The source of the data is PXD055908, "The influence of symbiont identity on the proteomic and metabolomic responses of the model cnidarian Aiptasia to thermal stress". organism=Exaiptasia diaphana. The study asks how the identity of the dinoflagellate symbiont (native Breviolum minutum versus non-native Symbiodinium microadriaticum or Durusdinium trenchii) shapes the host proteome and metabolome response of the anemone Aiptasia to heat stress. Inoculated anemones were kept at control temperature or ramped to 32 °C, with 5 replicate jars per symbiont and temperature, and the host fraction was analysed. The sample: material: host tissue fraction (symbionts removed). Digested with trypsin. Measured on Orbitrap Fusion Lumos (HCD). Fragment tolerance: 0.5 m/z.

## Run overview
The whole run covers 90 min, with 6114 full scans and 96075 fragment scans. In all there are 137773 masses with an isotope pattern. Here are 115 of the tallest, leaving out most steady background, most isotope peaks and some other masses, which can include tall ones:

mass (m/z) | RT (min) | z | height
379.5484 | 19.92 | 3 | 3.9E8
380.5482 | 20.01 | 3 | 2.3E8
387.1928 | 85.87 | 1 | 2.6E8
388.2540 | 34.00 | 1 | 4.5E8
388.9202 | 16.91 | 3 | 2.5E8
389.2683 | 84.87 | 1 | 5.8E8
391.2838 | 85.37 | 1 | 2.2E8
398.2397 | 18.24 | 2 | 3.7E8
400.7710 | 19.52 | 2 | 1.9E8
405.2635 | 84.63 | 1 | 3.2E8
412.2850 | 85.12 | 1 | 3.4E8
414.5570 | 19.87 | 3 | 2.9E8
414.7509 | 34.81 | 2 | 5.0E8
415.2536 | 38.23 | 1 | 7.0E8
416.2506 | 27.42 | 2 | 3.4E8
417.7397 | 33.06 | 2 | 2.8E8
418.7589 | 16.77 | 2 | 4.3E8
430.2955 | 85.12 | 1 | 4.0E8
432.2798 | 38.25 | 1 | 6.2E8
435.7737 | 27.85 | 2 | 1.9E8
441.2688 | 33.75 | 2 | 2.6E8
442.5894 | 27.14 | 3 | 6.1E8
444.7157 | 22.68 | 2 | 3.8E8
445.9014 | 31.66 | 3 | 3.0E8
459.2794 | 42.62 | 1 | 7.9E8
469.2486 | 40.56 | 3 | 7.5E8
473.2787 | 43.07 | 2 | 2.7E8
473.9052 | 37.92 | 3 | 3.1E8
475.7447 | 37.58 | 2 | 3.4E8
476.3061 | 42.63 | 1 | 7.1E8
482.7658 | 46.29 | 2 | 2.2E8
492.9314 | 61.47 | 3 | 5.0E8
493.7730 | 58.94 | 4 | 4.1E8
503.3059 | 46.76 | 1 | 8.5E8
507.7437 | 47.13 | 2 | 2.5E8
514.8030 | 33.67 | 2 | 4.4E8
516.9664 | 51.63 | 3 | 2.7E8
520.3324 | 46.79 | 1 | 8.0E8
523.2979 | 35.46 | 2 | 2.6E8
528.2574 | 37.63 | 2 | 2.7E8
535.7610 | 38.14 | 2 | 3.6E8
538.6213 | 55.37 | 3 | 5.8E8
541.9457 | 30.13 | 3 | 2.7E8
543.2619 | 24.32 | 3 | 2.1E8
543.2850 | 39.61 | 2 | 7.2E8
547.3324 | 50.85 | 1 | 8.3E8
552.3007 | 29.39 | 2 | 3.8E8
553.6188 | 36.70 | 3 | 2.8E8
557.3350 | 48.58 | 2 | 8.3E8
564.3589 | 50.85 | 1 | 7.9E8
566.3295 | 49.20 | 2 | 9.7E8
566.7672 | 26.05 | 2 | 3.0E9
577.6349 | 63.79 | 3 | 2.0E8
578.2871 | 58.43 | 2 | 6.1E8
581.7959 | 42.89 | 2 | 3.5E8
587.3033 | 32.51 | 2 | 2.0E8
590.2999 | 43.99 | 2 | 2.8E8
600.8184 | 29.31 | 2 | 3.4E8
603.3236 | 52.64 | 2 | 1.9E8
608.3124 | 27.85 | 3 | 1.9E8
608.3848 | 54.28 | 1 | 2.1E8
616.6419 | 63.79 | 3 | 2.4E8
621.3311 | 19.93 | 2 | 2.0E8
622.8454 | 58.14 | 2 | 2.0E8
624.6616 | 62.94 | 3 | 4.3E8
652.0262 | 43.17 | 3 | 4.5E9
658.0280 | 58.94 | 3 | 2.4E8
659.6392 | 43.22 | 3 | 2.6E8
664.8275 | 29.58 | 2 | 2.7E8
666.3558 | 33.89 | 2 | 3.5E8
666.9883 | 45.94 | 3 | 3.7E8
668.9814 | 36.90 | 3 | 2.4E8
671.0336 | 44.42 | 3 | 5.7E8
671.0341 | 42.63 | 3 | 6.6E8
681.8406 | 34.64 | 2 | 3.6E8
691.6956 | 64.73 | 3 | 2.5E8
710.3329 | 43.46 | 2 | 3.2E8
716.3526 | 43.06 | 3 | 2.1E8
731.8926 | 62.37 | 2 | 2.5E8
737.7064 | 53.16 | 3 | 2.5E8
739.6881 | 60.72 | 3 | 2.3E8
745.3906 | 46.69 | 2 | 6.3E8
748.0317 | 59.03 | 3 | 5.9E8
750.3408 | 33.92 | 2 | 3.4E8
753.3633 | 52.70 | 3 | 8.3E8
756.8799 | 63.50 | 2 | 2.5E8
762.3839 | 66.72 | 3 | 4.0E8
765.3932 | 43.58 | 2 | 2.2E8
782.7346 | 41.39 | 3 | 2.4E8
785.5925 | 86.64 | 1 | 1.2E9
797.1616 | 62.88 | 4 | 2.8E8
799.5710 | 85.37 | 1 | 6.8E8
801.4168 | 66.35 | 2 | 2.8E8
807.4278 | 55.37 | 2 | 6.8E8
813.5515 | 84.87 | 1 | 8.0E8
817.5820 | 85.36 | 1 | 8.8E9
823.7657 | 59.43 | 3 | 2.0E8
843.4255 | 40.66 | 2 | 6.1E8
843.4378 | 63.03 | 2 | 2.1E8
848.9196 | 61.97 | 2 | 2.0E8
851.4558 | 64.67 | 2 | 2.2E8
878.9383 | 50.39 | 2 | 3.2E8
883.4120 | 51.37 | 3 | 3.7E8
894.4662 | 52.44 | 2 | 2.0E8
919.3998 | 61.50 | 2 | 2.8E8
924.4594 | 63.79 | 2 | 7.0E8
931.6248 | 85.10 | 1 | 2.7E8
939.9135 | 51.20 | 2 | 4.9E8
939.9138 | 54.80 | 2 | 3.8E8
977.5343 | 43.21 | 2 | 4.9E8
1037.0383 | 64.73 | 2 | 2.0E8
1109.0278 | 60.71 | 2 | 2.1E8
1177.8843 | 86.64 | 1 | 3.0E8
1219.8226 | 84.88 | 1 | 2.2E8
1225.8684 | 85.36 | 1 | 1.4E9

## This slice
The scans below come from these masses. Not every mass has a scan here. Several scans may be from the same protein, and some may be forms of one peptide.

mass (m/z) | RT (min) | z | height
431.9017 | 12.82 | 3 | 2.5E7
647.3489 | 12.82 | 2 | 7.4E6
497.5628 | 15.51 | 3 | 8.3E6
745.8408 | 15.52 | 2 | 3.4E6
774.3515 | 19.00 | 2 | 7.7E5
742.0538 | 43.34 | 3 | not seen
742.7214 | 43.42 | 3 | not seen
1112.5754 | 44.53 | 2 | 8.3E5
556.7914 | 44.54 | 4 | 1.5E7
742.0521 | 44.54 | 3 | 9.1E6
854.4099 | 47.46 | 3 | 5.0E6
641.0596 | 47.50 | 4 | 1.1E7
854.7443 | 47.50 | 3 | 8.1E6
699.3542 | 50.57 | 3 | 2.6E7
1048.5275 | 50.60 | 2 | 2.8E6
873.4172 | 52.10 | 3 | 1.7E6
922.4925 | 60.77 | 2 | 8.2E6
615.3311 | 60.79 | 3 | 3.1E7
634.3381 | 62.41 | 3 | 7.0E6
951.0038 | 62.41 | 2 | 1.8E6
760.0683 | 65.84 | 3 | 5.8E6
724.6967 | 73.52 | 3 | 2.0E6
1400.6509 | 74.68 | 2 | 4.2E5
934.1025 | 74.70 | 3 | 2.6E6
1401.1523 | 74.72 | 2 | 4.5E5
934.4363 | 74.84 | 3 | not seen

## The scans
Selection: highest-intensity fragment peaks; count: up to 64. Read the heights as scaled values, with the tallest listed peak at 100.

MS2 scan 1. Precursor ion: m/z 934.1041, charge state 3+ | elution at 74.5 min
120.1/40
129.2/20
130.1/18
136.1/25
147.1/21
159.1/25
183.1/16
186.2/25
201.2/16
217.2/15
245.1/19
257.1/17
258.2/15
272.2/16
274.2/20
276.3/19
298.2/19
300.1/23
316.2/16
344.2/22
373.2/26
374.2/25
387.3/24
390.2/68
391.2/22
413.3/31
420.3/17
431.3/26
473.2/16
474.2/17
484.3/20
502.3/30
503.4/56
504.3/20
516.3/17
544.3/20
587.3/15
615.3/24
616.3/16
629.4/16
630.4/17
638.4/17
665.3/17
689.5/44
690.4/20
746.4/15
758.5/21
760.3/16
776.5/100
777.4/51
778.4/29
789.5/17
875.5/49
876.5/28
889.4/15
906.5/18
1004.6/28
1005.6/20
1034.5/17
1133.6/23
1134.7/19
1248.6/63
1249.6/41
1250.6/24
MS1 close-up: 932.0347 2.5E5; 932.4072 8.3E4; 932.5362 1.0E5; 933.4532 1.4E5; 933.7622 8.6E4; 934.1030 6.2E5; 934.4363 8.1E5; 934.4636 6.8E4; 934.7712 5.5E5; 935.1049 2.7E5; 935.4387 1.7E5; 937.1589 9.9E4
Fragment assignments: y1+ +K 147.1 | y2+ +E 276.3 | y3+ +N 390.2 | y4+ +I 503.4 | y5+ +W 689.5 | y6+ +S 776.5 | y7+ +V 875.5 | y8+ +E 1004.6 | y9+ +E 1133.6 | y10+ +D 1248.6 | b3+ +LDD 344.2 | b4+ +S 431.3 | b5+ +L 544.3 | b6+ +A 615.3 | b8+ +YQ 906.5 | b9+ +Q 1034.5 | y1-H2O+ 129.2 | y3-NH3+ 373.2 | b4-H2O+ 413.3 | b8-NH3+ 889.4 | a2+ 201.2 | a3+ 316.2 | a5+ 516.3 | a6+ 587.3 | imm. F 120.1 | imm. Y 136.1 | imm. W 159.1 | y3+ iso1 391.2 | y4+ iso1 504.3 | y5+ iso1 690.4 | y6+ iso1 777.4 | y7+ iso1 876.5 | y8+ iso1 1005.6 | y9+ iso1 1134.7 | y10+ iso1 1249.6
Likeliest peptide: LDDSLAYQQFSANVDEEVSWINEK, probability 99%
Protein: Spectrin alpha chain (A0A913XIN2)

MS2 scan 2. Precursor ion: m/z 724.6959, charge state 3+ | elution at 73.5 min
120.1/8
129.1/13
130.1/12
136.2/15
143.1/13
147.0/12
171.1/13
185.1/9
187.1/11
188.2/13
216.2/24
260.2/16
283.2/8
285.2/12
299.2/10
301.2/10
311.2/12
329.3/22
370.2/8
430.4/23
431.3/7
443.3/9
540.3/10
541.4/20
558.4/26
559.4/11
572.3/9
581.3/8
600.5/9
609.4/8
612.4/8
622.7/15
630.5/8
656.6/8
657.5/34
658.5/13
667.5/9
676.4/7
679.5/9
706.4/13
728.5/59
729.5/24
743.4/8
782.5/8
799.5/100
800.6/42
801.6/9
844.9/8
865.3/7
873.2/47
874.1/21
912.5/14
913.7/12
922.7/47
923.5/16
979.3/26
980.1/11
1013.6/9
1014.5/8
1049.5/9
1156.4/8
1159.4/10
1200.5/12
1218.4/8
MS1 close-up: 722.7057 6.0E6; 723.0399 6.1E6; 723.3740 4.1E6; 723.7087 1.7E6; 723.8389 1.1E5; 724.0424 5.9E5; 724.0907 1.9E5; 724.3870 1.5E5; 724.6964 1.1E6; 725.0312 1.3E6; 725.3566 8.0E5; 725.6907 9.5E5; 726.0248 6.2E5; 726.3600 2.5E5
Fragment assignments: y1+ +K 147.0 | y2+ +L 260.2 | y4+ +GL 430.4 | y5+ +Q 558.4 | y6+ +V 657.5 | y7+ +A 728.5 | y8+ +A 799.5 | y9+ +L 912.5 | y10+ +T 1013.6 | y14++ 743.4 | y17++ +GSD 873.2 | y18++ +V 922.7 | y19++ +L 979.3 | b2+ +NT 216.2 | b6+ 572.3 | b11+ 1159.4 | y5-NH3+ 541.4 | y8-NH3+ 782.5 | b3-H2O+ 311.2 | a2+ 188.2 | a3+ 301.2 | b3+ or y6++ 329.3 | imm. Y 136.2 | y4+ iso1 431.3 | y5+ iso1 559.4 | y6+ iso1 658.5 | y7+ iso1 729.5 | y8+ iso1 800.6
Likeliest peptide: NTLVGSDDYGDTLAAVQGLLK, carrying a sodium ion in place of a proton (+21.982 Da) at an undetermined site, probability 90%
Protein: Spectrin alpha chain (A0A913XIN2)

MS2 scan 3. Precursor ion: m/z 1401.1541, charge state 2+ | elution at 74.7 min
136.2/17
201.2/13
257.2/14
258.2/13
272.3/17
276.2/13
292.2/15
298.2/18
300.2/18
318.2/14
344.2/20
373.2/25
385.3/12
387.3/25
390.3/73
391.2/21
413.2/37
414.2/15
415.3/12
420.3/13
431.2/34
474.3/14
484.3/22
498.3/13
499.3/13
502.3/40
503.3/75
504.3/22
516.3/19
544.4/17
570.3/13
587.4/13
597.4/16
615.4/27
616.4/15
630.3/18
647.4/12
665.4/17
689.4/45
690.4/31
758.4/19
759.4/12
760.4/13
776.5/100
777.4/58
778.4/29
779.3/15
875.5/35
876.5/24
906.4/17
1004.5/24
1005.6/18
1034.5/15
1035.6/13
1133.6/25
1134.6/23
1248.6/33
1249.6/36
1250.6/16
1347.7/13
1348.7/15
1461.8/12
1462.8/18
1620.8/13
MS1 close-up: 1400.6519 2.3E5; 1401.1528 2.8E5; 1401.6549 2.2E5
Fragment assignments: y2+ +EK 276.2 | y3+ +N 390.3 | y4+ +I 503.3 | y5+ +W 689.4 | y6+ +S 776.5 | y7+ +V 875.5 | y8+ +E 1004.5 | y9+ +E 1133.6 | y10+ +D 1248.6 | y11+ +V 1347.7 | y12+ +N 1461.8 | b3+ +LDD 344.2 | b4+ +S 431.2 | b5+ +L 544.4 | b6+ +A 615.4 | b7+ +Y 778.4 | b8+ +Q 906.4 | b9+ +Q 1034.5 | y3-NH3+ 373.2 | y6-H2O+ 758.4 | b4-H2O+ 413.2 | b6-H2O+ 597.4 | b7-H2O+ 760.4 | a2+ 201.2 | a5+ 516.3 | a6+ 587.4 | imm. Y 136.2 | y3+ iso1 391.2 | y4+ iso1 504.3 | y6+ iso1 777.4 | b7+ iso1 779.3 | y7+ iso1 876.5 | y8+ iso1 1005.6
Likeliest peptide: LDDSLAYQQFSANVDEEVSWINEK isolated at M+1, probability 98%
Protein: Spectrin alpha chain (A0A913XIN2)

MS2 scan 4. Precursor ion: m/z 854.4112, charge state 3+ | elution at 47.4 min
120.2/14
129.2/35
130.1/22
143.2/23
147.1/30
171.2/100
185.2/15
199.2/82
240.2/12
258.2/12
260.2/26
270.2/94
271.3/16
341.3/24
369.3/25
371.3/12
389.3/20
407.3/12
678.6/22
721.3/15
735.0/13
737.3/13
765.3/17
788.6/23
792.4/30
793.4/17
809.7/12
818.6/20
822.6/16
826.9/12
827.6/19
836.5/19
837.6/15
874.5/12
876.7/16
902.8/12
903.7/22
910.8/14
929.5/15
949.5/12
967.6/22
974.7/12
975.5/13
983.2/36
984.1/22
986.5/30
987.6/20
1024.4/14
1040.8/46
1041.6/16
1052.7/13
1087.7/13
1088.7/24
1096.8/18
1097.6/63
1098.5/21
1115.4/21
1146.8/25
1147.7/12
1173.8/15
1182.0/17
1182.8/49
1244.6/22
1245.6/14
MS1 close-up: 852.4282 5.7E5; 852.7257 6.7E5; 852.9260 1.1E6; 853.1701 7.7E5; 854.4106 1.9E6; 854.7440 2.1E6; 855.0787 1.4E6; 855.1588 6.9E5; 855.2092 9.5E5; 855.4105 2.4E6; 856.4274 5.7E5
Fragment assignments: y1+ +K 147.1 | y2+ +I 260.2 | y3+ +E 389.3 | y7+ 792.4 | y8+ +H 929.5 | y9+ +G 986.5 | y10+ +E 1115.4 | y11+ +E 1244.6 | y15++ 874.5 | y17++ +C(+57.02)G 983.2 | y18++ +D 1040.8 | y20++ +VI 1146.8 | y21++ +A 1182.0 | b2+ +VV 199.2 | b3+ +A 270.2 | b4+ +V 369.3 | y1-H2O+ 129.2 | y3-H2O+ 371.3 | a2+ 171.2 | a4+ 341.3 | b14++ or y21+++ 788.6 | imm. F 120.2 | y7+ iso1 793.4 | y9+ iso1 987.6 | y11+ iso1 1245.6
Likeliest peptide: VVAVIDC(+57.02)GEKFVEEGHSNSDEIK, probability 99%
Protein: Spectrin alpha chain (A0A913XIN2)

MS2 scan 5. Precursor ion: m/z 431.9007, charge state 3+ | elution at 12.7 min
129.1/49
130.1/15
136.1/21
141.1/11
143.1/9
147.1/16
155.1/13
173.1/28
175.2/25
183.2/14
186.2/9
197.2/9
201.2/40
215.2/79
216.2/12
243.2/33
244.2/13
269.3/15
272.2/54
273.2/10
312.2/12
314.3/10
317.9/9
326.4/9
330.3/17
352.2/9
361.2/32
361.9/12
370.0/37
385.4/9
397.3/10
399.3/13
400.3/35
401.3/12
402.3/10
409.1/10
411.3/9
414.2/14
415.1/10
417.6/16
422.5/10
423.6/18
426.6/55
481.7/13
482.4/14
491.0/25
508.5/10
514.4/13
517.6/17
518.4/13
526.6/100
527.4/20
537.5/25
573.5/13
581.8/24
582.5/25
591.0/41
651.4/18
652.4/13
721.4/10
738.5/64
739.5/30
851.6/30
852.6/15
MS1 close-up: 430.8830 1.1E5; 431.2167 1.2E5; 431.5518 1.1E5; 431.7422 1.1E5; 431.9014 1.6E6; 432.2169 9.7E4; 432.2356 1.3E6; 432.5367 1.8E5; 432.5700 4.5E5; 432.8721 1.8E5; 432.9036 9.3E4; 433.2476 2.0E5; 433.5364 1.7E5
Fragment assignments: y1+ +R 175.2 | y2+ +P 272.2 | y3+ +K 400.3 | y4+ +H 537.5 | y5+ +N 651.4 | y5++ 326.4 | y6+ +S 738.5 | y6++ 370.0 | y7+ +I 851.6 | y8++ +E 491.0 | y9++ +A 526.6 | y10++ +E 591.0 | b2+ +LE 243.2 | b3+ +A 314.3 | a2+ 215.2 | y3+ iso1 401.3 | y6+ iso1 739.5 | y7+ iso1 852.6
Likeliest peptide: LEAEISNHKPR, probability 99%
Protein: Spectrin alpha chain (A0A913XIN2)

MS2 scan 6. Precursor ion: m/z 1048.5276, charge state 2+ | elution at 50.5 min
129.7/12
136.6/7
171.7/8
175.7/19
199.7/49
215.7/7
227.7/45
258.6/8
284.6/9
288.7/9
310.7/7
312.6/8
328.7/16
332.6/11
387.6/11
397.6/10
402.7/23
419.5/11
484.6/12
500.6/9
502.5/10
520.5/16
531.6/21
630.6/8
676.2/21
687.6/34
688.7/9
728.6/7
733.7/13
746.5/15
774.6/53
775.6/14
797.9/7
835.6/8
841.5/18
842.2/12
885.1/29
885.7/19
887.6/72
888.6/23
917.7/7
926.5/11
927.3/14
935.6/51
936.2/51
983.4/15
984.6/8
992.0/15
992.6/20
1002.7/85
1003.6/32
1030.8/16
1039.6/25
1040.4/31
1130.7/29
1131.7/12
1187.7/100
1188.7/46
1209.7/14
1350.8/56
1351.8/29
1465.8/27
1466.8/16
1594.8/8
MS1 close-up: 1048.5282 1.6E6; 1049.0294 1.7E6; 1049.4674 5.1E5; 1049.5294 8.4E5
Fragment assignments: y4+ 531.6 | y5+ +V 630.6 | y6+ +G 687.6 | y7+ +S 774.6 | y8+ +L 887.6 | y9+ +D 1002.7 | y10+ +K 1130.7 | y11+ +G 1187.7 | y12+ +Y 1350.8 | y12++ 676.2 | y13+ +D 1465.8 | y13++ 733.7 | y14+ +E 1594.8 | y14++ 797.9 | y15++ +S 841.5 | y16++ +S 885.1 | y17++ +T 935.6 | b5+ 502.5 | b7+ +ED 746.5 | b11+ 1209.7 | y17-H2O++ 926.5 | b7-H2O+ 728.6 | precursor-H2O++ 1039.6 | y6+ iso1 688.7 | y7+ iso1 775.6 | y8+ iso1 888.6 | y9+ iso1 1003.6 | y10+ iso1 1131.7 | y11+ iso1 1188.7 | y12+ iso1 1351.8
Likeliest peptide: LLTSSEDYGKDLSGVENLR, probability 99%
Protein: Spectrin alpha chain (A0A913XIN2)

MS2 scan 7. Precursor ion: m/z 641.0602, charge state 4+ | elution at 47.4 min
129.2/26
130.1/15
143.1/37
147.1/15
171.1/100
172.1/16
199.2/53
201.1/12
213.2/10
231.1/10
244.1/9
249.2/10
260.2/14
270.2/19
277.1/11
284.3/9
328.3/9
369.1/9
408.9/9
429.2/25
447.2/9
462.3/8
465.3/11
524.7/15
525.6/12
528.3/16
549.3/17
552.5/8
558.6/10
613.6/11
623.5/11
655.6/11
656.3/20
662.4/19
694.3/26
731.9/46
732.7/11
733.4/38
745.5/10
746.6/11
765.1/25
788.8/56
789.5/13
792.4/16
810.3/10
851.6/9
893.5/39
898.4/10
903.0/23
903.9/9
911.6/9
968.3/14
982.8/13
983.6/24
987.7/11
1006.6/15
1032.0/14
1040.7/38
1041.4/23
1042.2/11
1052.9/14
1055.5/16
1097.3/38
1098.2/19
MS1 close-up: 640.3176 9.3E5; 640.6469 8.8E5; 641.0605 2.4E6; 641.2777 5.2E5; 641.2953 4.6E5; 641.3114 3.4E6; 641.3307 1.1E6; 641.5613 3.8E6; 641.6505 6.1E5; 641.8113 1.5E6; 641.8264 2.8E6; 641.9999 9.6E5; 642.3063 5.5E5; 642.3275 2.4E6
The same neutral mass as scan 4, in a different charge state and at about the same time. The peaks in common include that scan's b2+, b3+, b4+, y1+, y2+, y7+, y17++ and y18++.
Fragment assignments: y1+ +K 147.1 | y2+ +I 260.2 | y7+ 792.4 | y14++ 810.3 | y16++ +GE 903.0 | y17++ +C(+57.02) 982.8 | y18++ +D 1040.7 | y18+++ 694.3 | y19++ +I 1097.3 | y19+++ 731.9 | b2+ +VV 199.2 | b3+ +A 270.2 | b4+ +V 369.1 | y1-H2O+ 129.2 | a2+ 171.1 | b14++ or y21+++ 788.8
Likeliest peptide: VVAVIDC(+57.02)GEKFVEEGHSNSDEIK, probability 99%
Protein: Spectrin alpha chain (A0A913XIN2)

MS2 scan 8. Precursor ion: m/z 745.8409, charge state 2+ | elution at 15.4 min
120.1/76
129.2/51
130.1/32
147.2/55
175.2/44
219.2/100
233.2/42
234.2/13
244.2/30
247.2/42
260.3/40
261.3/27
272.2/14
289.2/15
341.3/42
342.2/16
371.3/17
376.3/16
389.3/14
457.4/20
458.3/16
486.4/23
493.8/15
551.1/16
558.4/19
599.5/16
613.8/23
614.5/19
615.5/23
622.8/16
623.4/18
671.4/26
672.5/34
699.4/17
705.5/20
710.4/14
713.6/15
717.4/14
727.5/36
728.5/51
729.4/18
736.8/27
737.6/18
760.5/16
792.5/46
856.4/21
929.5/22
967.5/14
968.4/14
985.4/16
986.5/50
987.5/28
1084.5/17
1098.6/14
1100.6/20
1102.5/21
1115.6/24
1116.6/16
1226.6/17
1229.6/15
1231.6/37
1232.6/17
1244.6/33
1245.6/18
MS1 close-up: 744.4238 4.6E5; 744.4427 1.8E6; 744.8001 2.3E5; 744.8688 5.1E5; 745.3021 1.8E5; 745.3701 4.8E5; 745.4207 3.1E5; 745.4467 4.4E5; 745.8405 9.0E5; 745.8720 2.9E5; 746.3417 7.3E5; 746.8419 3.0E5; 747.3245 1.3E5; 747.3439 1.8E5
Compared with scan 7, the neutral mass is about 1070.54 Da lighter. The peaks in common include scan 7's y1+, y2+ and y7+.
Fragment assignments: y1+ +K 147.2 | y2+ +I 260.3 | y3+ +E 389.3 | y6+ +NSD 705.5 | y7+ +S 792.5 | y8+ +H 929.5 | y9+ +G 986.5 | y9++ 493.8 | y10+ +E 1115.6 | y10++ 558.4 | y11+ +E 1244.6 | y11++ 622.8 | y12++ +V 672.5 | b2+ +FV 247.2 | b3+ +E 376.3 | b6+ +EGH 699.4 | b10+ 1102.5 | b11+ +E 1231.6 | y1-H2O+ 129.2 | y3-H2O+ 371.3 | y10-NH3+ 1098.6 | y11-H2O+ 1226.6 | b10-H2O+ 1084.5 | a2+ 219.2 | a6+ 671.4 | precursor-H2O++ 736.8 | y10+ iso1 1116.6 | b11+ iso1 1232.6 | y11+ iso1 1245.6
Likeliest peptide: FVEEGHSNSDEIK, probability 99%
Protein: Spectrin alpha chain (A0A913XIN2)

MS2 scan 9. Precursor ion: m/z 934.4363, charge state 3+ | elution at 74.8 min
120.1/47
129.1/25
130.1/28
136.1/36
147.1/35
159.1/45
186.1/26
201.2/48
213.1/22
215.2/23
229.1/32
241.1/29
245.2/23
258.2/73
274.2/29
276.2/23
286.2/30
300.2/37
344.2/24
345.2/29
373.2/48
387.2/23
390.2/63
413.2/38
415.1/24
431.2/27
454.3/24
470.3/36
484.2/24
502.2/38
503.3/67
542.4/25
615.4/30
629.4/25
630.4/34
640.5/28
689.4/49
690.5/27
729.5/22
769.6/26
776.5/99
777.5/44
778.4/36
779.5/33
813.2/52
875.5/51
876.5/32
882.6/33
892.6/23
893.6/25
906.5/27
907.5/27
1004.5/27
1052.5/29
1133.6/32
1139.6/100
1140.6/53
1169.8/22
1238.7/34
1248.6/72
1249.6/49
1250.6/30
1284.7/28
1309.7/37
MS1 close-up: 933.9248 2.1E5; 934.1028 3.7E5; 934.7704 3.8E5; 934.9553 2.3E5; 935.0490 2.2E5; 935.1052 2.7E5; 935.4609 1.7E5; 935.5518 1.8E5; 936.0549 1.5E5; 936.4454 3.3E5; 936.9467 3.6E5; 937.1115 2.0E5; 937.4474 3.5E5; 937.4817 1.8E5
Fragment assignments: y1+ +K 147.1 | y2+ +E 276.2 | y3+ +N 390.2 | y4+ +I 503.3 | y5+ +W 689.4 | y5++ 345.2 | y6+ +S 776.5 | y7+ +V 875.5 | y8+ +E 1004.5 | y9+ +E 1133.6 | y10+ +D 1248.6 | b2+ +LD 229.1 | b3+ +D 344.2 | b4+ +S 431.2 | b6+ +LA 615.4 | b8+ +YQ 906.5 | y1-H2O+ 129.1 | b4-H2O+ 413.2 | a2+ 201.2 | imm. F 120.1 | imm. Y 136.1 | imm. W 159.1 | y5+ iso1 690.5 | y6+ iso1 777.5 | y7+ iso1 876.5 | y10+ iso1 1249.6
Likeliest peptide: LDDSLAYQQFSANVDEEVSWINEK isolated at M+1, probability 98%
Protein: Spectrin alpha chain (A0A913XIN2)

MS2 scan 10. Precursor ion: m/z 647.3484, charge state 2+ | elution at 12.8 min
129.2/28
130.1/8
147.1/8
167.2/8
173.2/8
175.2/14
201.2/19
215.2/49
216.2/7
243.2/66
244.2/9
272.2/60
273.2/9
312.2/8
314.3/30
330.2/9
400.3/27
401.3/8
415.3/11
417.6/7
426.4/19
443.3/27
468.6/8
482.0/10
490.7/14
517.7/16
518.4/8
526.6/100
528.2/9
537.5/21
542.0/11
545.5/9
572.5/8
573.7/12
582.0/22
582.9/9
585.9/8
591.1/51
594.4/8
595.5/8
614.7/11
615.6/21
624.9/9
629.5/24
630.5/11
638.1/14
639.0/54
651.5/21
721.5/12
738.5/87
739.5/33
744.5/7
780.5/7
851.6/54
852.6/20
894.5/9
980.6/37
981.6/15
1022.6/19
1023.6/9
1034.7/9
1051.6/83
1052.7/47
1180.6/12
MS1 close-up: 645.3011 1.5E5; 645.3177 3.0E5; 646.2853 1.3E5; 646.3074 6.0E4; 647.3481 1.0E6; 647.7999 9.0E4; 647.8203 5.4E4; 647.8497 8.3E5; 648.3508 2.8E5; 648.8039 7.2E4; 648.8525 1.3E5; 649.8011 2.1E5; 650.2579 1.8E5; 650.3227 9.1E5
Same neutral mass as scan 5, in a different charge state and at about the same time. The peaks in common include that scan's y3+, y4+, y5+, y6+, y7+, y8++, y9++ and y10++.
Fragment assignments: y1+ +R 175.2 | y2+ +P 272.2 | y3+ +K 400.3 | y4+ +H 537.5 | y5+ +N 651.5 | y6+ +S 738.5 | y7+ +I 851.6 | y7++ 426.4 | y8+ +E 980.6 | y8++ 490.7 | y9+ +A 1051.6 | y9++ 526.6 | y10+ +E 1180.6 | y10++ 591.1 | b2+ +LE 243.2 | b3+ +A 314.3 | b4+ +E 443.3 | b8+ 894.5 | b9+ +K 1022.6 | y8-H2O++ 482.0 | y10-H2O++ 582.0 | a2+ 215.2 | a4+ 415.3 | y3+ iso1 401.3 | y6+ iso1 739.5 | y7+ iso1 852.6 | y8+ iso1 981.6 | b9+ iso1 1023.6 | y9+ iso1 1052.7
Likeliest peptide: LEAEISNHKPR, probability 99%
Protein: Spectrin alpha chain (A0A913XIN2)

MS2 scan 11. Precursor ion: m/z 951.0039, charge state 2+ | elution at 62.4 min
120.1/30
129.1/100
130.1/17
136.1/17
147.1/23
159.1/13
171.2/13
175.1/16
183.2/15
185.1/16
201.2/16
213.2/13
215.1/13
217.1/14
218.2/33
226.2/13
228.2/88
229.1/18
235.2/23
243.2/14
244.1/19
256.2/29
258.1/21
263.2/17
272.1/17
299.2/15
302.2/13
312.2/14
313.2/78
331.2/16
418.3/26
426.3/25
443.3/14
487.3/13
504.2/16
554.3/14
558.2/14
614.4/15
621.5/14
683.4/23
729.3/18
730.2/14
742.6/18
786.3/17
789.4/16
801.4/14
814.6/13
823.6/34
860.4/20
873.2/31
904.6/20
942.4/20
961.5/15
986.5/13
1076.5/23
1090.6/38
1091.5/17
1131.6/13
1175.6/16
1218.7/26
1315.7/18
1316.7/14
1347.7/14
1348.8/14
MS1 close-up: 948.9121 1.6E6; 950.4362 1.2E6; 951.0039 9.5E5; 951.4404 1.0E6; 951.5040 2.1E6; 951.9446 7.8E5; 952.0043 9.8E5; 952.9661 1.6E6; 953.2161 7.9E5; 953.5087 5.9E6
Fragment assignments: y1+ +K 147.1 | y2+ +A 218.2 | y3+ +L 331.2 | y4+ +S 418.3 | y7+ +ELE 789.4 | y8+ +D 904.6 | y9+ +W 1090.6 | y10+ +K 1218.7 | y11+ +E 1347.7 | y14++ +GLQ 823.6 | y15++ +V 873.2 | b2+ +(+57.02)-VV 256.2 | b3+ +G 313.2 | b4+ +L 426.3 | b5+ +Q 554.3 | b6+ +E 683.4 | b10++ 621.5 | b12++ +LE 742.6 | y2-NH3+ 201.2 | a1+ 129.1 | a2+ 228.2 | imm. W 159.1 | y9+ iso1 1091.5 | y11+ iso1 1348.8
Likeliest peptide: (+57.02)-VVGLQEKWDELESLAK, probability 90%
Protein: Spectrin alpha chain (A0A913XIN2)

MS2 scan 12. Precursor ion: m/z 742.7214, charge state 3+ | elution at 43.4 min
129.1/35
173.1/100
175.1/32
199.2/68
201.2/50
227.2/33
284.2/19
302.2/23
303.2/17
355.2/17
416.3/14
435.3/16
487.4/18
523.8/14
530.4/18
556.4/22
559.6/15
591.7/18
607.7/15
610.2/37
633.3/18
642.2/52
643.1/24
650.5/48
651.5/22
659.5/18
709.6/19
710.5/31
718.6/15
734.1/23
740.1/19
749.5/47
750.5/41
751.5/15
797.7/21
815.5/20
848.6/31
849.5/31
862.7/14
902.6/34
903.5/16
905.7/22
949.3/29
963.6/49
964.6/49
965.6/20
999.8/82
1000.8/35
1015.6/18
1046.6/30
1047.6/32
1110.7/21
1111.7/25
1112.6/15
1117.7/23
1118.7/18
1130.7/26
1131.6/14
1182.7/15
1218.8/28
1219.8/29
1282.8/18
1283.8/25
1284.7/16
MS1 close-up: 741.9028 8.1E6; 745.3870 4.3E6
Fragment assignments: y3+ +LRK 416.3 | y4+ +N 530.4 | y5+ +E 659.5 | y7+ +GV 815.5 | y8+ +S 902.6 | y9+ +L 1015.6 | y10+ +D 1130.7 | y13++ +YGK 740.1 | y14++ +D 797.7 | y16++ +SE 905.7 | y17++ +S 949.3 | y17+++ 633.3 | y18++ +T 999.8 | b2+ +LL 227.2 | b14++ 734.1 | y1-H2O+ 129.1 | a2+ 199.2 | y8+ iso1 903.5 | y10+ iso1 1131.6
Likeliest peptide: LLTSSEDYGKDLSGVENLRK isolated at M+2, probability 99%
Protein: Spectrin alpha chain (A0A913XIN2)

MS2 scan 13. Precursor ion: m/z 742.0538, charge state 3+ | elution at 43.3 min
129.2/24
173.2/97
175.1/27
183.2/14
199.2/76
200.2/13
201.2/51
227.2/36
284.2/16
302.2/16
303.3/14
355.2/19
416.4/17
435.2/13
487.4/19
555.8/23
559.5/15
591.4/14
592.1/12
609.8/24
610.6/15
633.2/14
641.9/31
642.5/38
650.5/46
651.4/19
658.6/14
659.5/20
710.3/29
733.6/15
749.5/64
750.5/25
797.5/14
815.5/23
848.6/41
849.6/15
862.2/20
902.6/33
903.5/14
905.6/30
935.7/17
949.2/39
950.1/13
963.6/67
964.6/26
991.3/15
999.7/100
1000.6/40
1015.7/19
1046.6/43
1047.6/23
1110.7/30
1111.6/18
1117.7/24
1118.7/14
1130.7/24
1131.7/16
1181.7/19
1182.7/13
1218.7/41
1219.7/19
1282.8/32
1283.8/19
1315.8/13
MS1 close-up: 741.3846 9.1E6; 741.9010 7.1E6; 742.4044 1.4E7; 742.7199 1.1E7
Compared with scan 6, the neutral mass is about 128.10 Da heavier. Moved by the same mass: scan 6's y4+ to 659.5 (y5+ here), y6+ to 815.5 (y7+ here), y7+ to 902.6 (y8+ here), y8+ to 1015.7 (y9+ here), y9+ to 1130.7 (y10+ here).
Fragment assignments: y3+ +LRK 416.4 | y5+ +EN 659.5 | y7+ +GV 815.5 | y8+ +S 902.6 | y9+ +L 1015.7 | y10+ +D 1130.7 | y12+ +GK 1315.8 | y12++ 658.6 | y15++ +EDY 862.2 | y16++ +S 905.6 | y17++ +S 949.2 | y17+++ 633.2 | y18++ +T 999.7 | b2+ +LL 227.2 | y1-H2O+ 129.2 | a2+ 199.2 | y14++ or y7-H2O+ 797.5 | y8+ iso1 903.5 | y10+ iso1 1131.7
Likeliest peptide: LLTSSEDYGKDLSGVENLRK, probability 99%
Protein: Spectrin alpha chain (A0A913XIN2)

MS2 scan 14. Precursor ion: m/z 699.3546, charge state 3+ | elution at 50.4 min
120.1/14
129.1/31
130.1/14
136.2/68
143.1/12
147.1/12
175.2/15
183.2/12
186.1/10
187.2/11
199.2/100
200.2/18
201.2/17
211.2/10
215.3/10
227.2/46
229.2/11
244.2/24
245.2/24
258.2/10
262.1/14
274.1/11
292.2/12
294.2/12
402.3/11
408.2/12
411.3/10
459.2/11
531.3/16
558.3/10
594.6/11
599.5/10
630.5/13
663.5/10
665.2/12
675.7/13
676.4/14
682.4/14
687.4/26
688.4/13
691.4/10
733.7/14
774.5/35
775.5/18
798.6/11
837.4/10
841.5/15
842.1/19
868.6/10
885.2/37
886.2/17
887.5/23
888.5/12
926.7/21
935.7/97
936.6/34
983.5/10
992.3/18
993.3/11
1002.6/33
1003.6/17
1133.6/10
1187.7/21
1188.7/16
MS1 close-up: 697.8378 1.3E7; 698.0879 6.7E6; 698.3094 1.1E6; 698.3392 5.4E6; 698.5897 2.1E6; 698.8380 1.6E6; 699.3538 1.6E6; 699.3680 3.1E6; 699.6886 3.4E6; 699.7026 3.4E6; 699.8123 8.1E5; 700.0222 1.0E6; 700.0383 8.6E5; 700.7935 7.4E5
Same neutral mass as scan 6, in a different charge state and at about the same time. Shared peaks include scan 6's y7+, y8+, y9+, y11+, y13++, y15++, y16++ and y17++.
Fragment assignments: y1+ +R 175.2 | y3+ +NL 402.3 | y4+ +E 531.3 | y5+ +V 630.5 | y6+ +G 687.4 | y7+ +S 774.5 | y8+ +L 887.5 | y9+ +D 1002.6 | y11+ +GK 1187.7 | y11++ 594.6 | y13++ +DY 733.7 | y15++ +SE 841.5 | y16++ +S 885.2 | y17++ +T 935.7 | y18++ +L 992.3 | b2+ +LL 227.2 | a2+ 199.2 | imm. Y 136.2 | y6+ iso1 688.4 | y7+ iso1 775.5 | y8+ iso1 888.5 | y9+ iso1 1003.6 | y11+ iso1 1188.7
Likeliest peptide: LLTSSEDYGKDLSGVENLR, probability 99%
Protein: Spectrin alpha chain (A0A913XIN2)

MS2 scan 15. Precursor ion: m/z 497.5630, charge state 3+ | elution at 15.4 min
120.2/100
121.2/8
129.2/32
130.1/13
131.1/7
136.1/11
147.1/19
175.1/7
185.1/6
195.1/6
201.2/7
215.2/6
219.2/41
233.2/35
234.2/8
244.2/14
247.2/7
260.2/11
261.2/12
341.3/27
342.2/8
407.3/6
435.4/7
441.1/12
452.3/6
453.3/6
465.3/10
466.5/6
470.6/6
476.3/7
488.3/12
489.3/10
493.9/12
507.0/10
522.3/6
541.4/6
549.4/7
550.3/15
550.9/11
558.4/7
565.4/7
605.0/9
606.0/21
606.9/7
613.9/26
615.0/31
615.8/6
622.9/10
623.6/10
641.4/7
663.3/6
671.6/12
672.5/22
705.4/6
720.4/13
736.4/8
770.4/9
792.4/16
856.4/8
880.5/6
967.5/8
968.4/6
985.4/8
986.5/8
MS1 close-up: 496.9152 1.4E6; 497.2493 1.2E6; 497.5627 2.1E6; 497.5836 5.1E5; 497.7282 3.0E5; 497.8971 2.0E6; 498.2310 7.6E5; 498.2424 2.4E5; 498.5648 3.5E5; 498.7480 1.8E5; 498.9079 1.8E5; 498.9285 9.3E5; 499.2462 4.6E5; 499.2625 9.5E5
Same neutral mass as scan 8, at another charge and at about the same time. Recurring here: that scan's y1+, y2+, y6+, y7+, y9++, y10++, y11++ and y12++.
Fragment assignments: y1+ +K 147.1 | y2+ +I 260.2 | y3++ +E 195.1 | y6+ +NSD 705.4 | y7+ +S 792.4 | y8++ +H 465.3 | y9++ +G 493.9 | y10++ +E 558.4 | y11++ +E 622.9 | y12++ +V 672.5 | b2+ +FV 247.2 | y1-H2O+ 129.2 | y11-H2O++ 613.9 | b6-H2O++ 341.3 | a2+ 219.2 | imm. F 120.2
Likeliest peptide: FVEEGHSNSDEIK, probability 99%
Protein: Spectrin alpha chain (A0A913XIN2)

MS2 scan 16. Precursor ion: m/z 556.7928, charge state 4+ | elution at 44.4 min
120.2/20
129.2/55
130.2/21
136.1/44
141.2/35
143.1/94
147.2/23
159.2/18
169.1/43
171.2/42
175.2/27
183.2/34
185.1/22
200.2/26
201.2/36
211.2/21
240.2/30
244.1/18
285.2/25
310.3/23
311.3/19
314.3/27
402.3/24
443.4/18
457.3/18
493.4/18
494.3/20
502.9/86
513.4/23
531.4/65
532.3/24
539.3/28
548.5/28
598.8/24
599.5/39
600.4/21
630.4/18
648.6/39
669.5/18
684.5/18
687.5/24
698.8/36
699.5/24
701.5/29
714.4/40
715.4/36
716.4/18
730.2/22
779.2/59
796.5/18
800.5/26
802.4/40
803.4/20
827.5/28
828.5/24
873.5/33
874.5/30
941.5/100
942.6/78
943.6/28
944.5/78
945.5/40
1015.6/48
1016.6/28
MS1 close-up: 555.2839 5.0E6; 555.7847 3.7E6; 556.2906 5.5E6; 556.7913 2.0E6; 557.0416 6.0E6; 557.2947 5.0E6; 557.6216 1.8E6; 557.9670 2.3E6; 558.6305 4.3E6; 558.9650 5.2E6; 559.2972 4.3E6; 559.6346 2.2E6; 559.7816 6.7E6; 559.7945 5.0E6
Against scan 14, the neutral mass is about 128.10 Da heavier. Recurring here: that scan's y1+, y3+, y4+ and y6+.
Fragment assignments: y1+ +R 175.2 | y3+ +NL 402.3 | y4+ +E 531.4 | y6+ +GV 687.5 | y19+++ 699.5 | b12++ 669.5 | b14+++ or y4-H2O+ 513.4 | y5+ or b6+ 630.4 | imm. Y 136.1 | y4+ iso1 532.3
Likeliest peptide: KLLTSSEDYGKDLSGVENLR, probability 90%
Protein: Spectrin alpha chain (A0A913XIN2)

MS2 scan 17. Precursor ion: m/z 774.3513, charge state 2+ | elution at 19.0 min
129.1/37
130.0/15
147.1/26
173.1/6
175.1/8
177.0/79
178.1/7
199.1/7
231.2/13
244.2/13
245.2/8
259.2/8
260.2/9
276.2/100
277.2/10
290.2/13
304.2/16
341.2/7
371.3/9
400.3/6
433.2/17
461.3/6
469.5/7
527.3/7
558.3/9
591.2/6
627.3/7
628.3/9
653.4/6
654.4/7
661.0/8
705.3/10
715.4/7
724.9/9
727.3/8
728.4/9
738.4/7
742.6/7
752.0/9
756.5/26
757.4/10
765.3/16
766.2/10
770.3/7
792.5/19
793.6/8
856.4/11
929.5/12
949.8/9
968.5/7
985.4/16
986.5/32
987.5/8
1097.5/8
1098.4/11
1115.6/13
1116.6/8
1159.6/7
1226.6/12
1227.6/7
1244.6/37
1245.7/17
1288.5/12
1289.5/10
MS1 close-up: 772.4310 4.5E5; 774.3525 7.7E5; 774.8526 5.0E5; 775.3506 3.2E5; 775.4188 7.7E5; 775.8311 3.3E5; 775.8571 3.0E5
Against scan 8, the neutral mass is about 57.02 Da heavier. Shared peaks include that scan's y2+, y6+, y7+, y8+, y9+, y10+, y10++ and y11+. Moved by the same mass: scan 8's b2+ to 304.2, b3+ to 433.2, b6+ to 756.5, b10+ to 1159.6, b11+ to 1288.5.
Fragment assignments: y1+ +K 147.1 | y2+ +I 260.2 | y6+ 705.3 | y7+ +S 792.5 | y8+ +H 929.5 | y9+ +G 986.5 | y10+ +E 1115.6 | y10++ 558.3 | y11+ +E 1244.6 | b2+ +(+57.02)-FV 304.2 | b3+ +E 433.2 | b6+ +EGH 756.5 | b10+ 1159.6 | b11+ +E 1288.5 | y1-H2O+ 129.1 | y3-H2O+ 371.3 | y9-H2O+ 968.5 | y10-H2O+ 1097.5 | y10-NH3+ 1098.4 | y11-H2O+ 1226.6 | b6-H2O+ 738.4 | a1+ 177.0 | a2+ 276.2 | a6+ 728.4 | precursor-H2O++ 765.3 | b6+ iso1 757.4 | y7+ iso1 793.6 | y9+ iso1 987.5 | y10+ iso1 1116.6 | y11+ iso1 1245.7 | b11+ iso1 1289.5
Likeliest peptide: (+57.02)-FVEEGHSNSDEIK, probability 70%
Protein: Spectrin alpha chain (A0A913XIN2), if the peptide is right

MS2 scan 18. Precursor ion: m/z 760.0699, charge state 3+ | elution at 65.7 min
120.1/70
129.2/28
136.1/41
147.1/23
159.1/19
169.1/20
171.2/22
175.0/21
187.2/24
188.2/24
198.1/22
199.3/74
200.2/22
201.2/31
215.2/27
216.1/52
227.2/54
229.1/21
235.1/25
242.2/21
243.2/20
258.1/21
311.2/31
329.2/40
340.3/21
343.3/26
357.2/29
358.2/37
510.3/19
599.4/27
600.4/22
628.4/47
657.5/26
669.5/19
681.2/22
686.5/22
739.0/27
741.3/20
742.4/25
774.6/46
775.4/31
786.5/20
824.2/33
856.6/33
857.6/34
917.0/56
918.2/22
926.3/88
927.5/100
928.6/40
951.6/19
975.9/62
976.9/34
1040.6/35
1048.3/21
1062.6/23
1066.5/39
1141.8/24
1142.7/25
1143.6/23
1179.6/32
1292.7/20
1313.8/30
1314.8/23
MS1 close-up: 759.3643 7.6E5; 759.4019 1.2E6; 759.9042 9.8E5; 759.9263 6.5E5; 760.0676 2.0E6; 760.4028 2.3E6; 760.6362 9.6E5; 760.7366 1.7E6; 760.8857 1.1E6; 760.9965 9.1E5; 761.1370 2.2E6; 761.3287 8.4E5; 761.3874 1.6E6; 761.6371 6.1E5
Compared with scan 2, this peptide measures about 106.12 Da heavier. Recurring here: scan 2's b2+ and y1+. Moved by the same mass, divided by the ion's charge: that scan's y17++ to 926.3 (y18++ here), y18++ to 975.9 (y19++ here).
Fragment assignments: y1+ +K 147.1 | y6+ 686.5 | y8+ +AV 856.6 | y9+ +A 927.5 | y10+ +L 1040.6 | y11+ +T 1141.8 | y13+ +GD 1313.8 | y13++ 657.5 | y14++ +Y 739.0 | y18++ 926.3 | y19++ +V 975.9 | b2+ +NT 216.1 | b3+ +L 329.2 | b21++ 1066.5 | y1-H2O+ 129.2 | y2-NH3+ 258.1 | y6-NH3+ 669.5 | b2-H2O+ 198.1 | b3-H2O+ 311.2 | imm. Y 136.1 | y9+ iso1 928.6 | y13+ iso1 1314.8
Likeliest peptide: NTLVGSDDYGDTLAAVQGLLKK, probability 99%
Protein: Spectrin alpha chain (A0A913XIN2)

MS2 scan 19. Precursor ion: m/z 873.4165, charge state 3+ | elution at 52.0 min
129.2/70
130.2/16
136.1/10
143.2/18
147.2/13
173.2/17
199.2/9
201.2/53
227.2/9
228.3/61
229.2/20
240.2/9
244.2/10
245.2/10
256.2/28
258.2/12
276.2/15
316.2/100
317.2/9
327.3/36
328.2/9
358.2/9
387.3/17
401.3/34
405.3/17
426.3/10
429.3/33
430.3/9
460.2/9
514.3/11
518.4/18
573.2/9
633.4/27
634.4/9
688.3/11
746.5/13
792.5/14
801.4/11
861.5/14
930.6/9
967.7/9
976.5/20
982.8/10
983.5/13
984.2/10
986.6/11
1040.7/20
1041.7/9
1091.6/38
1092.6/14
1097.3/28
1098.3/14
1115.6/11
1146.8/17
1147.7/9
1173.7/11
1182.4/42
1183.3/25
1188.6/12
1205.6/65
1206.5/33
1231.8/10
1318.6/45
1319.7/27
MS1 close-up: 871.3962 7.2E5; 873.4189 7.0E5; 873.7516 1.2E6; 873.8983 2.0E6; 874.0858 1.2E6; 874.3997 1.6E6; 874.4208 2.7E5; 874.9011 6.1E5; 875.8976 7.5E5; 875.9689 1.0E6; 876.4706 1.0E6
Compared with scan 4, the neutral mass is about 57.02 Da heavier. The peaks in common include that scan's y1+, y7+, y9+, y17++, y18++, y20++ and y21++. Moved by the same mass: that scan's b2+ to 256.2, b3+ to 327.3, b4+ to 426.3.
Fragment assignments: y1+ +K 147.2 | y7+ 792.5 | y9+ +GH 986.6 | y17++ 982.8 | y18++ +D 1040.7 | y19++ +I 1097.3 | y20++ +V 1146.8 | y21++ +A 1182.4 | y22++ +V 1231.8 | b2+ +(+57.02)-VV 256.2 | b3+ +A 327.3 | b4+ +V 426.3 | y5-H2O+ 573.2 | a2+ 228.3 | a1+ or y1-H2O+ 129.2 | y10+ or b20++ 1115.6
Likeliest peptide: (+57.02)-VVAVIDC(+57.02)GEKFVEEGHSNSDEIK, probability 65%
Protein: Spectrin alpha chain (A0A913XIN2), if the peptide is right

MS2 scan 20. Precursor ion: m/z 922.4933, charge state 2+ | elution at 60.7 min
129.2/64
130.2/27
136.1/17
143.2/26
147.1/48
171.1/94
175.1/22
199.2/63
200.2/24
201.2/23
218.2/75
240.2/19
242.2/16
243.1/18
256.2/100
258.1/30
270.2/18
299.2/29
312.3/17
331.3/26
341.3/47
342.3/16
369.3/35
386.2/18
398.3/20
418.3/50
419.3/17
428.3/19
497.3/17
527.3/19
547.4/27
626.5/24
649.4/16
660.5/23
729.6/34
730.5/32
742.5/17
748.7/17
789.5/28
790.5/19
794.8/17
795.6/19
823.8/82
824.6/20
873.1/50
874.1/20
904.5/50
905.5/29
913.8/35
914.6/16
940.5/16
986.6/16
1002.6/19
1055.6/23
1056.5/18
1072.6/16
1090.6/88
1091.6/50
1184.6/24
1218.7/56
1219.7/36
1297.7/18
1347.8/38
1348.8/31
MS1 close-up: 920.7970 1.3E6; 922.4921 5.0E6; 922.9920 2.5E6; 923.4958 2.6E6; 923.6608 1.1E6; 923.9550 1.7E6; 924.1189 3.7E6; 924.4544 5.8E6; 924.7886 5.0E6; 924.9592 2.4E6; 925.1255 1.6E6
Compared with scan 11, the neutral mass is about 57.02 Da lighter. Recurring here: scan 11's y4+, y7+, y8+, y9+, y10+, y11+, y14++ and y15++. Shifted by that mass: scan 11's b2+ to 199.2, b3+ to 256.2, b4+ to 369.3, b5+ to 497.3, b6+ to 626.5.
Fragment assignments: y1+ +K 147.1 | y2+ +A 218.2 | y3+ +L 331.3 | y4+ +S 418.3 | y5+ +E 547.4 | y6+ +L 660.5 | y7+ +E 789.5 | y8+ +D 904.5 | y9+ +W 1090.6 | y10+ +K 1218.7 | y11+ +E 1347.8 | y14++ +GLQ 823.8 | y15++ +V 873.1 | b2+ +VV 199.2 | b3+ +G 256.2 | b4+ +L 369.3 | b5+ +Q 497.3 | b6+ +E 626.5 | b8+ +KW 940.5 | b9+ +D 1055.6 | b10+ +E 1184.6 | b11+ +L 1297.7 | b11++ 649.4 | y1-H2O+ 129.2 | y9-H2O+ 1072.6 | a2+ 171.1 | a4+ 341.3 | precursor-H2O++ 913.8 | y4+ iso1 419.3 | y8+ iso1 905.5 | b9+ iso1 1056.5 | y9+ iso1 1091.6 | y10+ iso1 1219.7 | y11+ iso1 1348.8
Likeliest peptide: VVGLQEKWDELESLAK, probability 99%
Protein: Spectrin alpha chain (A0A913XIN2)

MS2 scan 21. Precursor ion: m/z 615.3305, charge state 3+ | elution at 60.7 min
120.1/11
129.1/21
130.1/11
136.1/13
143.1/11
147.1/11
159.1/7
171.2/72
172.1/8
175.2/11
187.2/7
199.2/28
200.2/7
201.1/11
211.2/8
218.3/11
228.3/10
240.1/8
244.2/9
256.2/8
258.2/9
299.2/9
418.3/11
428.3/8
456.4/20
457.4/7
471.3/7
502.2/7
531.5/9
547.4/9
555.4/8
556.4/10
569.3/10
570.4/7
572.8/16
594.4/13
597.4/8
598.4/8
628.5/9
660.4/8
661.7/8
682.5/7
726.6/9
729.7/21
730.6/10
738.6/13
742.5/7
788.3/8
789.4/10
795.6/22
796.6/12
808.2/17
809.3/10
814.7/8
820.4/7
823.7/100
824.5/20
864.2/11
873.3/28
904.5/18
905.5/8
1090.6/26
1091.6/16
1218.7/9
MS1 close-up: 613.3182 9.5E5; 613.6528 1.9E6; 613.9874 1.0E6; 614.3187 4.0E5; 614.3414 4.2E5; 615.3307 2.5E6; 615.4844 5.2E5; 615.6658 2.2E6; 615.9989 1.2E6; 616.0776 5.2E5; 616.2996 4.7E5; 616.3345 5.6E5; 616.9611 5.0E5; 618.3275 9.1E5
Same neutral mass as scan 20, in a different charge state and at about the same time. Recurring here: that scan's y5+, y6+, y7+, y8+, y9+, y10+, y14++ and y15++.
Fragment assignments: y1+ +K 147.1 | y2+ +A 218.3 | y4+ +SL 418.3 | y5+ +E 547.4 | y6+ +L 660.4 | y7+ +E 789.4 | y8+ +D 904.5 | y9+ +W 1090.6 | y10+ +K 1218.7 | y12++ +QE 738.6 | y14++ +GL 823.7 | y15++ +V 873.3 | b2+ +VV 199.2 | b3+ +G 256.2 | y1-H2O+ 129.1 | y15-H2O++ 864.2 | a2+ 171.2 | a3+ 228.3 | imm. W 159.1 | y8+ iso1 905.5 | y9+ iso1 1091.6
Likeliest peptide: VVGLQEKWDELESLAK, probability 99%
Protein: Spectrin alpha chain (A0A913XIN2)

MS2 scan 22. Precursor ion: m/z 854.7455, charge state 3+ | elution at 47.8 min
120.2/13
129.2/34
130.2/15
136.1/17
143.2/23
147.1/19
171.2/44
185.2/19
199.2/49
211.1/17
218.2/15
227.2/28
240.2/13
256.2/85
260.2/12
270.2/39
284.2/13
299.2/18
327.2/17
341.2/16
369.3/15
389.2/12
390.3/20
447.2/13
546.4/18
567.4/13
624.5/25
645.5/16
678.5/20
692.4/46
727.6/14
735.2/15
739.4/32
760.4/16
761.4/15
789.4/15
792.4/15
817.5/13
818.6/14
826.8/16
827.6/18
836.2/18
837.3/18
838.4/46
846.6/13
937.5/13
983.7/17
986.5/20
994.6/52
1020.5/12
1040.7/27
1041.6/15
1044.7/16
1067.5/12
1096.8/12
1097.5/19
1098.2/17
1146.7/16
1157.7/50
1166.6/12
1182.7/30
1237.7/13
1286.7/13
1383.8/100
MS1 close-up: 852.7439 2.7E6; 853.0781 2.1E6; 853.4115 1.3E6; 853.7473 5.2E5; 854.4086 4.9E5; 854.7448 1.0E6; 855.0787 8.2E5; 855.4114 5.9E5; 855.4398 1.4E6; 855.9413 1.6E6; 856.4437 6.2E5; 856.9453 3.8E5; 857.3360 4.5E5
Fragment assignments: y1+ +K 147.1 | y2+ +I 260.2 | y3+ +E 389.2 | y7+ 792.4 | y9+ +GH 986.5 | y18++ 1040.7 | y20++ +VI 1146.7 | b2+ +VV 199.2 | b3+ +A 270.2 | b4+ +V 369.3 | y1-H2O+ 129.2 | b7-H2O+ 739.4 | b19-H2O++ 1020.5 | a2+ 171.2 | y10-H2O+ or y19++ 1097.5 | imm. F 120.2
Likeliest peptide: VVAVIDC(+57.02)GEKFVEEGHSNSDEIK isolated at M+1, probability 90%
Protein: Spectrin alpha chain (A0A913XIN2)

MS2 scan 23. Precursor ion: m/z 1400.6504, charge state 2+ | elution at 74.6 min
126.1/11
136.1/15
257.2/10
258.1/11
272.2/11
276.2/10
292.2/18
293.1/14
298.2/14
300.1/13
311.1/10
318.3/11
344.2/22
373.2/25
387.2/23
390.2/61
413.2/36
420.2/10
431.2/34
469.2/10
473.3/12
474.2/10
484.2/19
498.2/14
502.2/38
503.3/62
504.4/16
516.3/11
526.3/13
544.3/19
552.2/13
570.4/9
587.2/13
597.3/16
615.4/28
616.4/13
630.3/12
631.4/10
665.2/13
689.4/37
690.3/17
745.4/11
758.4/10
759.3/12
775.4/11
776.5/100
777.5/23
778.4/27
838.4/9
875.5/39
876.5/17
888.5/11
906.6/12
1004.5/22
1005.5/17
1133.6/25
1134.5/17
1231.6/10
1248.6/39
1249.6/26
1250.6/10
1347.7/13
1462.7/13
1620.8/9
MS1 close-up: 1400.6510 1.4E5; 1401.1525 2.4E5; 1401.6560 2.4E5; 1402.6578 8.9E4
The same neutral mass as scan 1, in a different charge state and at about the same time. The peaks in common include scan 1's y3+, y4+, y5+, y6+, y7+, y8+, y9+ and y10+.
Fragment assignments: y2+ +EK 276.2 | y3+ +N 390.2 | y4+ +I 503.3 | y5+ +W 689.4 | y6+ +S 776.5 | y7+ +V 875.5 | y8+ +E 1004.5 | y9+ +E 1133.6 | y10+ +D 1248.6 | y11+ +V 1347.7 | b3+ +LDD 344.2 | b4+ +S 431.2 | b5+ +L 544.3 | b6+ +A 615.4 | b7+ +Y 778.4 | b8+ +Q 906.6 | y2-H2O+ 258.1 | y3-NH3+ 373.2 | y10-NH3+ 1231.6 | b4-H2O+ 413.2 | b5-H2O+ 526.3 | b6-H2O+ 597.3 | b8-H2O+ 888.5 | a5+ 516.3 | imm. Y 136.1 | y4+ iso1 504.4 | b6+ iso1 616.4 | y5+ iso1 690.3 | y6+ iso1 777.5 | y7+ iso1 876.5 | y8+ iso1 1005.5 | y9+ iso1 1134.5 | y10+ iso1 1249.6
Likeliest peptide: LDDSLAYQQFSANVDEEVSWINEK, probability 99%
Protein: Spectrin alpha chain (A0A913XIN2)

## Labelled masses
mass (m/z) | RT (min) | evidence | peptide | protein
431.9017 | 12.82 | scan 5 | LEAEISNHKPR | Spectrin alpha chain (A0A913XIN2)
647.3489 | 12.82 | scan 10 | LEAEISNHKPR | Spectrin alpha chain (A0A913XIN2)
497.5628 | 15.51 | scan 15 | FVEEGHSNSDEIK | Spectrin alpha chain (A0A913XIN2)
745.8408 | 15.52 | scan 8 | FVEEGHSNSDEIK | Spectrin alpha chain (A0A913XIN2)
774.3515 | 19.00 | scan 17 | (+57.02)-FVEEGHSNSDEIK (uncertain) | Spectrin alpha chain (A0A913XIN2), if the peptide is right
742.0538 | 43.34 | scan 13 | LLTSSEDYGKDLSGVENLRK | Spectrin alpha chain (A0A913XIN2)
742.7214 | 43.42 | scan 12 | LLTSSEDYGKDLSGVENLRK isolated at M+2 | Spectrin alpha chain (A0A913XIN2)
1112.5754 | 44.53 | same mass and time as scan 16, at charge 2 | KLLTSSEDYGKDLSGVENLR | Spectrin alpha chain (A0A913XIN2)
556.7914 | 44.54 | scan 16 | KLLTSSEDYGKDLSGVENLR | Spectrin alpha chain (A0A913XIN2)
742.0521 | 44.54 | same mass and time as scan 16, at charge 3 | KLLTSSEDYGKDLSGVENLR | Spectrin alpha chain (A0A913XIN2)
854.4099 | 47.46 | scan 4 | VVAVIDC(+57.02)GEKFVEEGHSNSDEIK | Spectrin alpha chain (A0A913XIN2)
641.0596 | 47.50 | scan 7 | VVAVIDC(+57.02)GEKFVEEGHSNSDEIK | Spectrin alpha chain (A0A913XIN2)
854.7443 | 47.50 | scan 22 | VVAVIDC(+57.02)GEKFVEEGHSNSDEIK isolated at M+1 | Spectrin alpha chain (A0A913XIN2)
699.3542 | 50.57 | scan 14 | LLTSSEDYGKDLSGVENLR | Spectrin alpha chain (A0A913XIN2)
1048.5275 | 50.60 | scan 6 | LLTSSEDYGKDLSGVENLR | Spectrin alpha chain (A0A913XIN2)
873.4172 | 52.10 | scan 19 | (+57.02)-VVAVIDC(+57.02)GEKFVEEGHSNSDEIK (uncertain) | Spectrin alpha chain (A0A913XIN2), if the peptide is right
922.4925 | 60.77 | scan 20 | VVGLQEKWDELESLAK | Spectrin alpha chain (A0A913XIN2)
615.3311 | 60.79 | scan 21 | VVGLQEKWDELESLAK | Spectrin alpha chain (A0A913XIN2)
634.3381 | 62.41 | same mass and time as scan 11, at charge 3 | (+57.02)-VVGLQEKWDELESLAK | Spectrin alpha chain (A0A913XIN2)
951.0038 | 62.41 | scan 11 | (+57.02)-VVGLQEKWDELESLAK | Spectrin alpha chain (A0A913XIN2)
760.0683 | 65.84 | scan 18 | NTLVGSDDYGDTLAAVQGLLKK | Spectrin alpha chain (A0A913XIN2)
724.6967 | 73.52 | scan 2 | NTLVGSDDYGDTLAAVQGLLK with a sodium ion in place of a proton (+21.982 Da); the site is not settled | Spectrin alpha chain (A0A913XIN2)
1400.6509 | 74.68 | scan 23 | LDDSLAYQQFSANVDEEVSWINEK | Spectrin alpha chain (A0A913XIN2)
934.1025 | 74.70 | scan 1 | LDDSLAYQQFSANVDEEVSWINEK | Spectrin alpha chain (A0A913XIN2)
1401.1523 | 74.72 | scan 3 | LDDSLAYQQFSANVDEEVSWINEK isolated at M+1 | Spectrin alpha chain (A0A913XIN2)
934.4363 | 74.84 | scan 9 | LDDSLAYQQFSANVDEEVSWINEK isolated at M+1 | Spectrin alpha chain (A0A913XIN2)

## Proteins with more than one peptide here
- Scans 1, 2, 3, 4, 5, 6, 7, 8, 9, 10, 11, 12, 13, 14, 15, 16, 18, 20, 21, 22 and 23: 10 peptides of Spectrin alpha chain (A0A913XIN2). These scans cover residues 1730-1750, 1755-1788, 1791-1806 and 1812-1857 of its 2413 residues. Scans 17 and 19 may belong here too.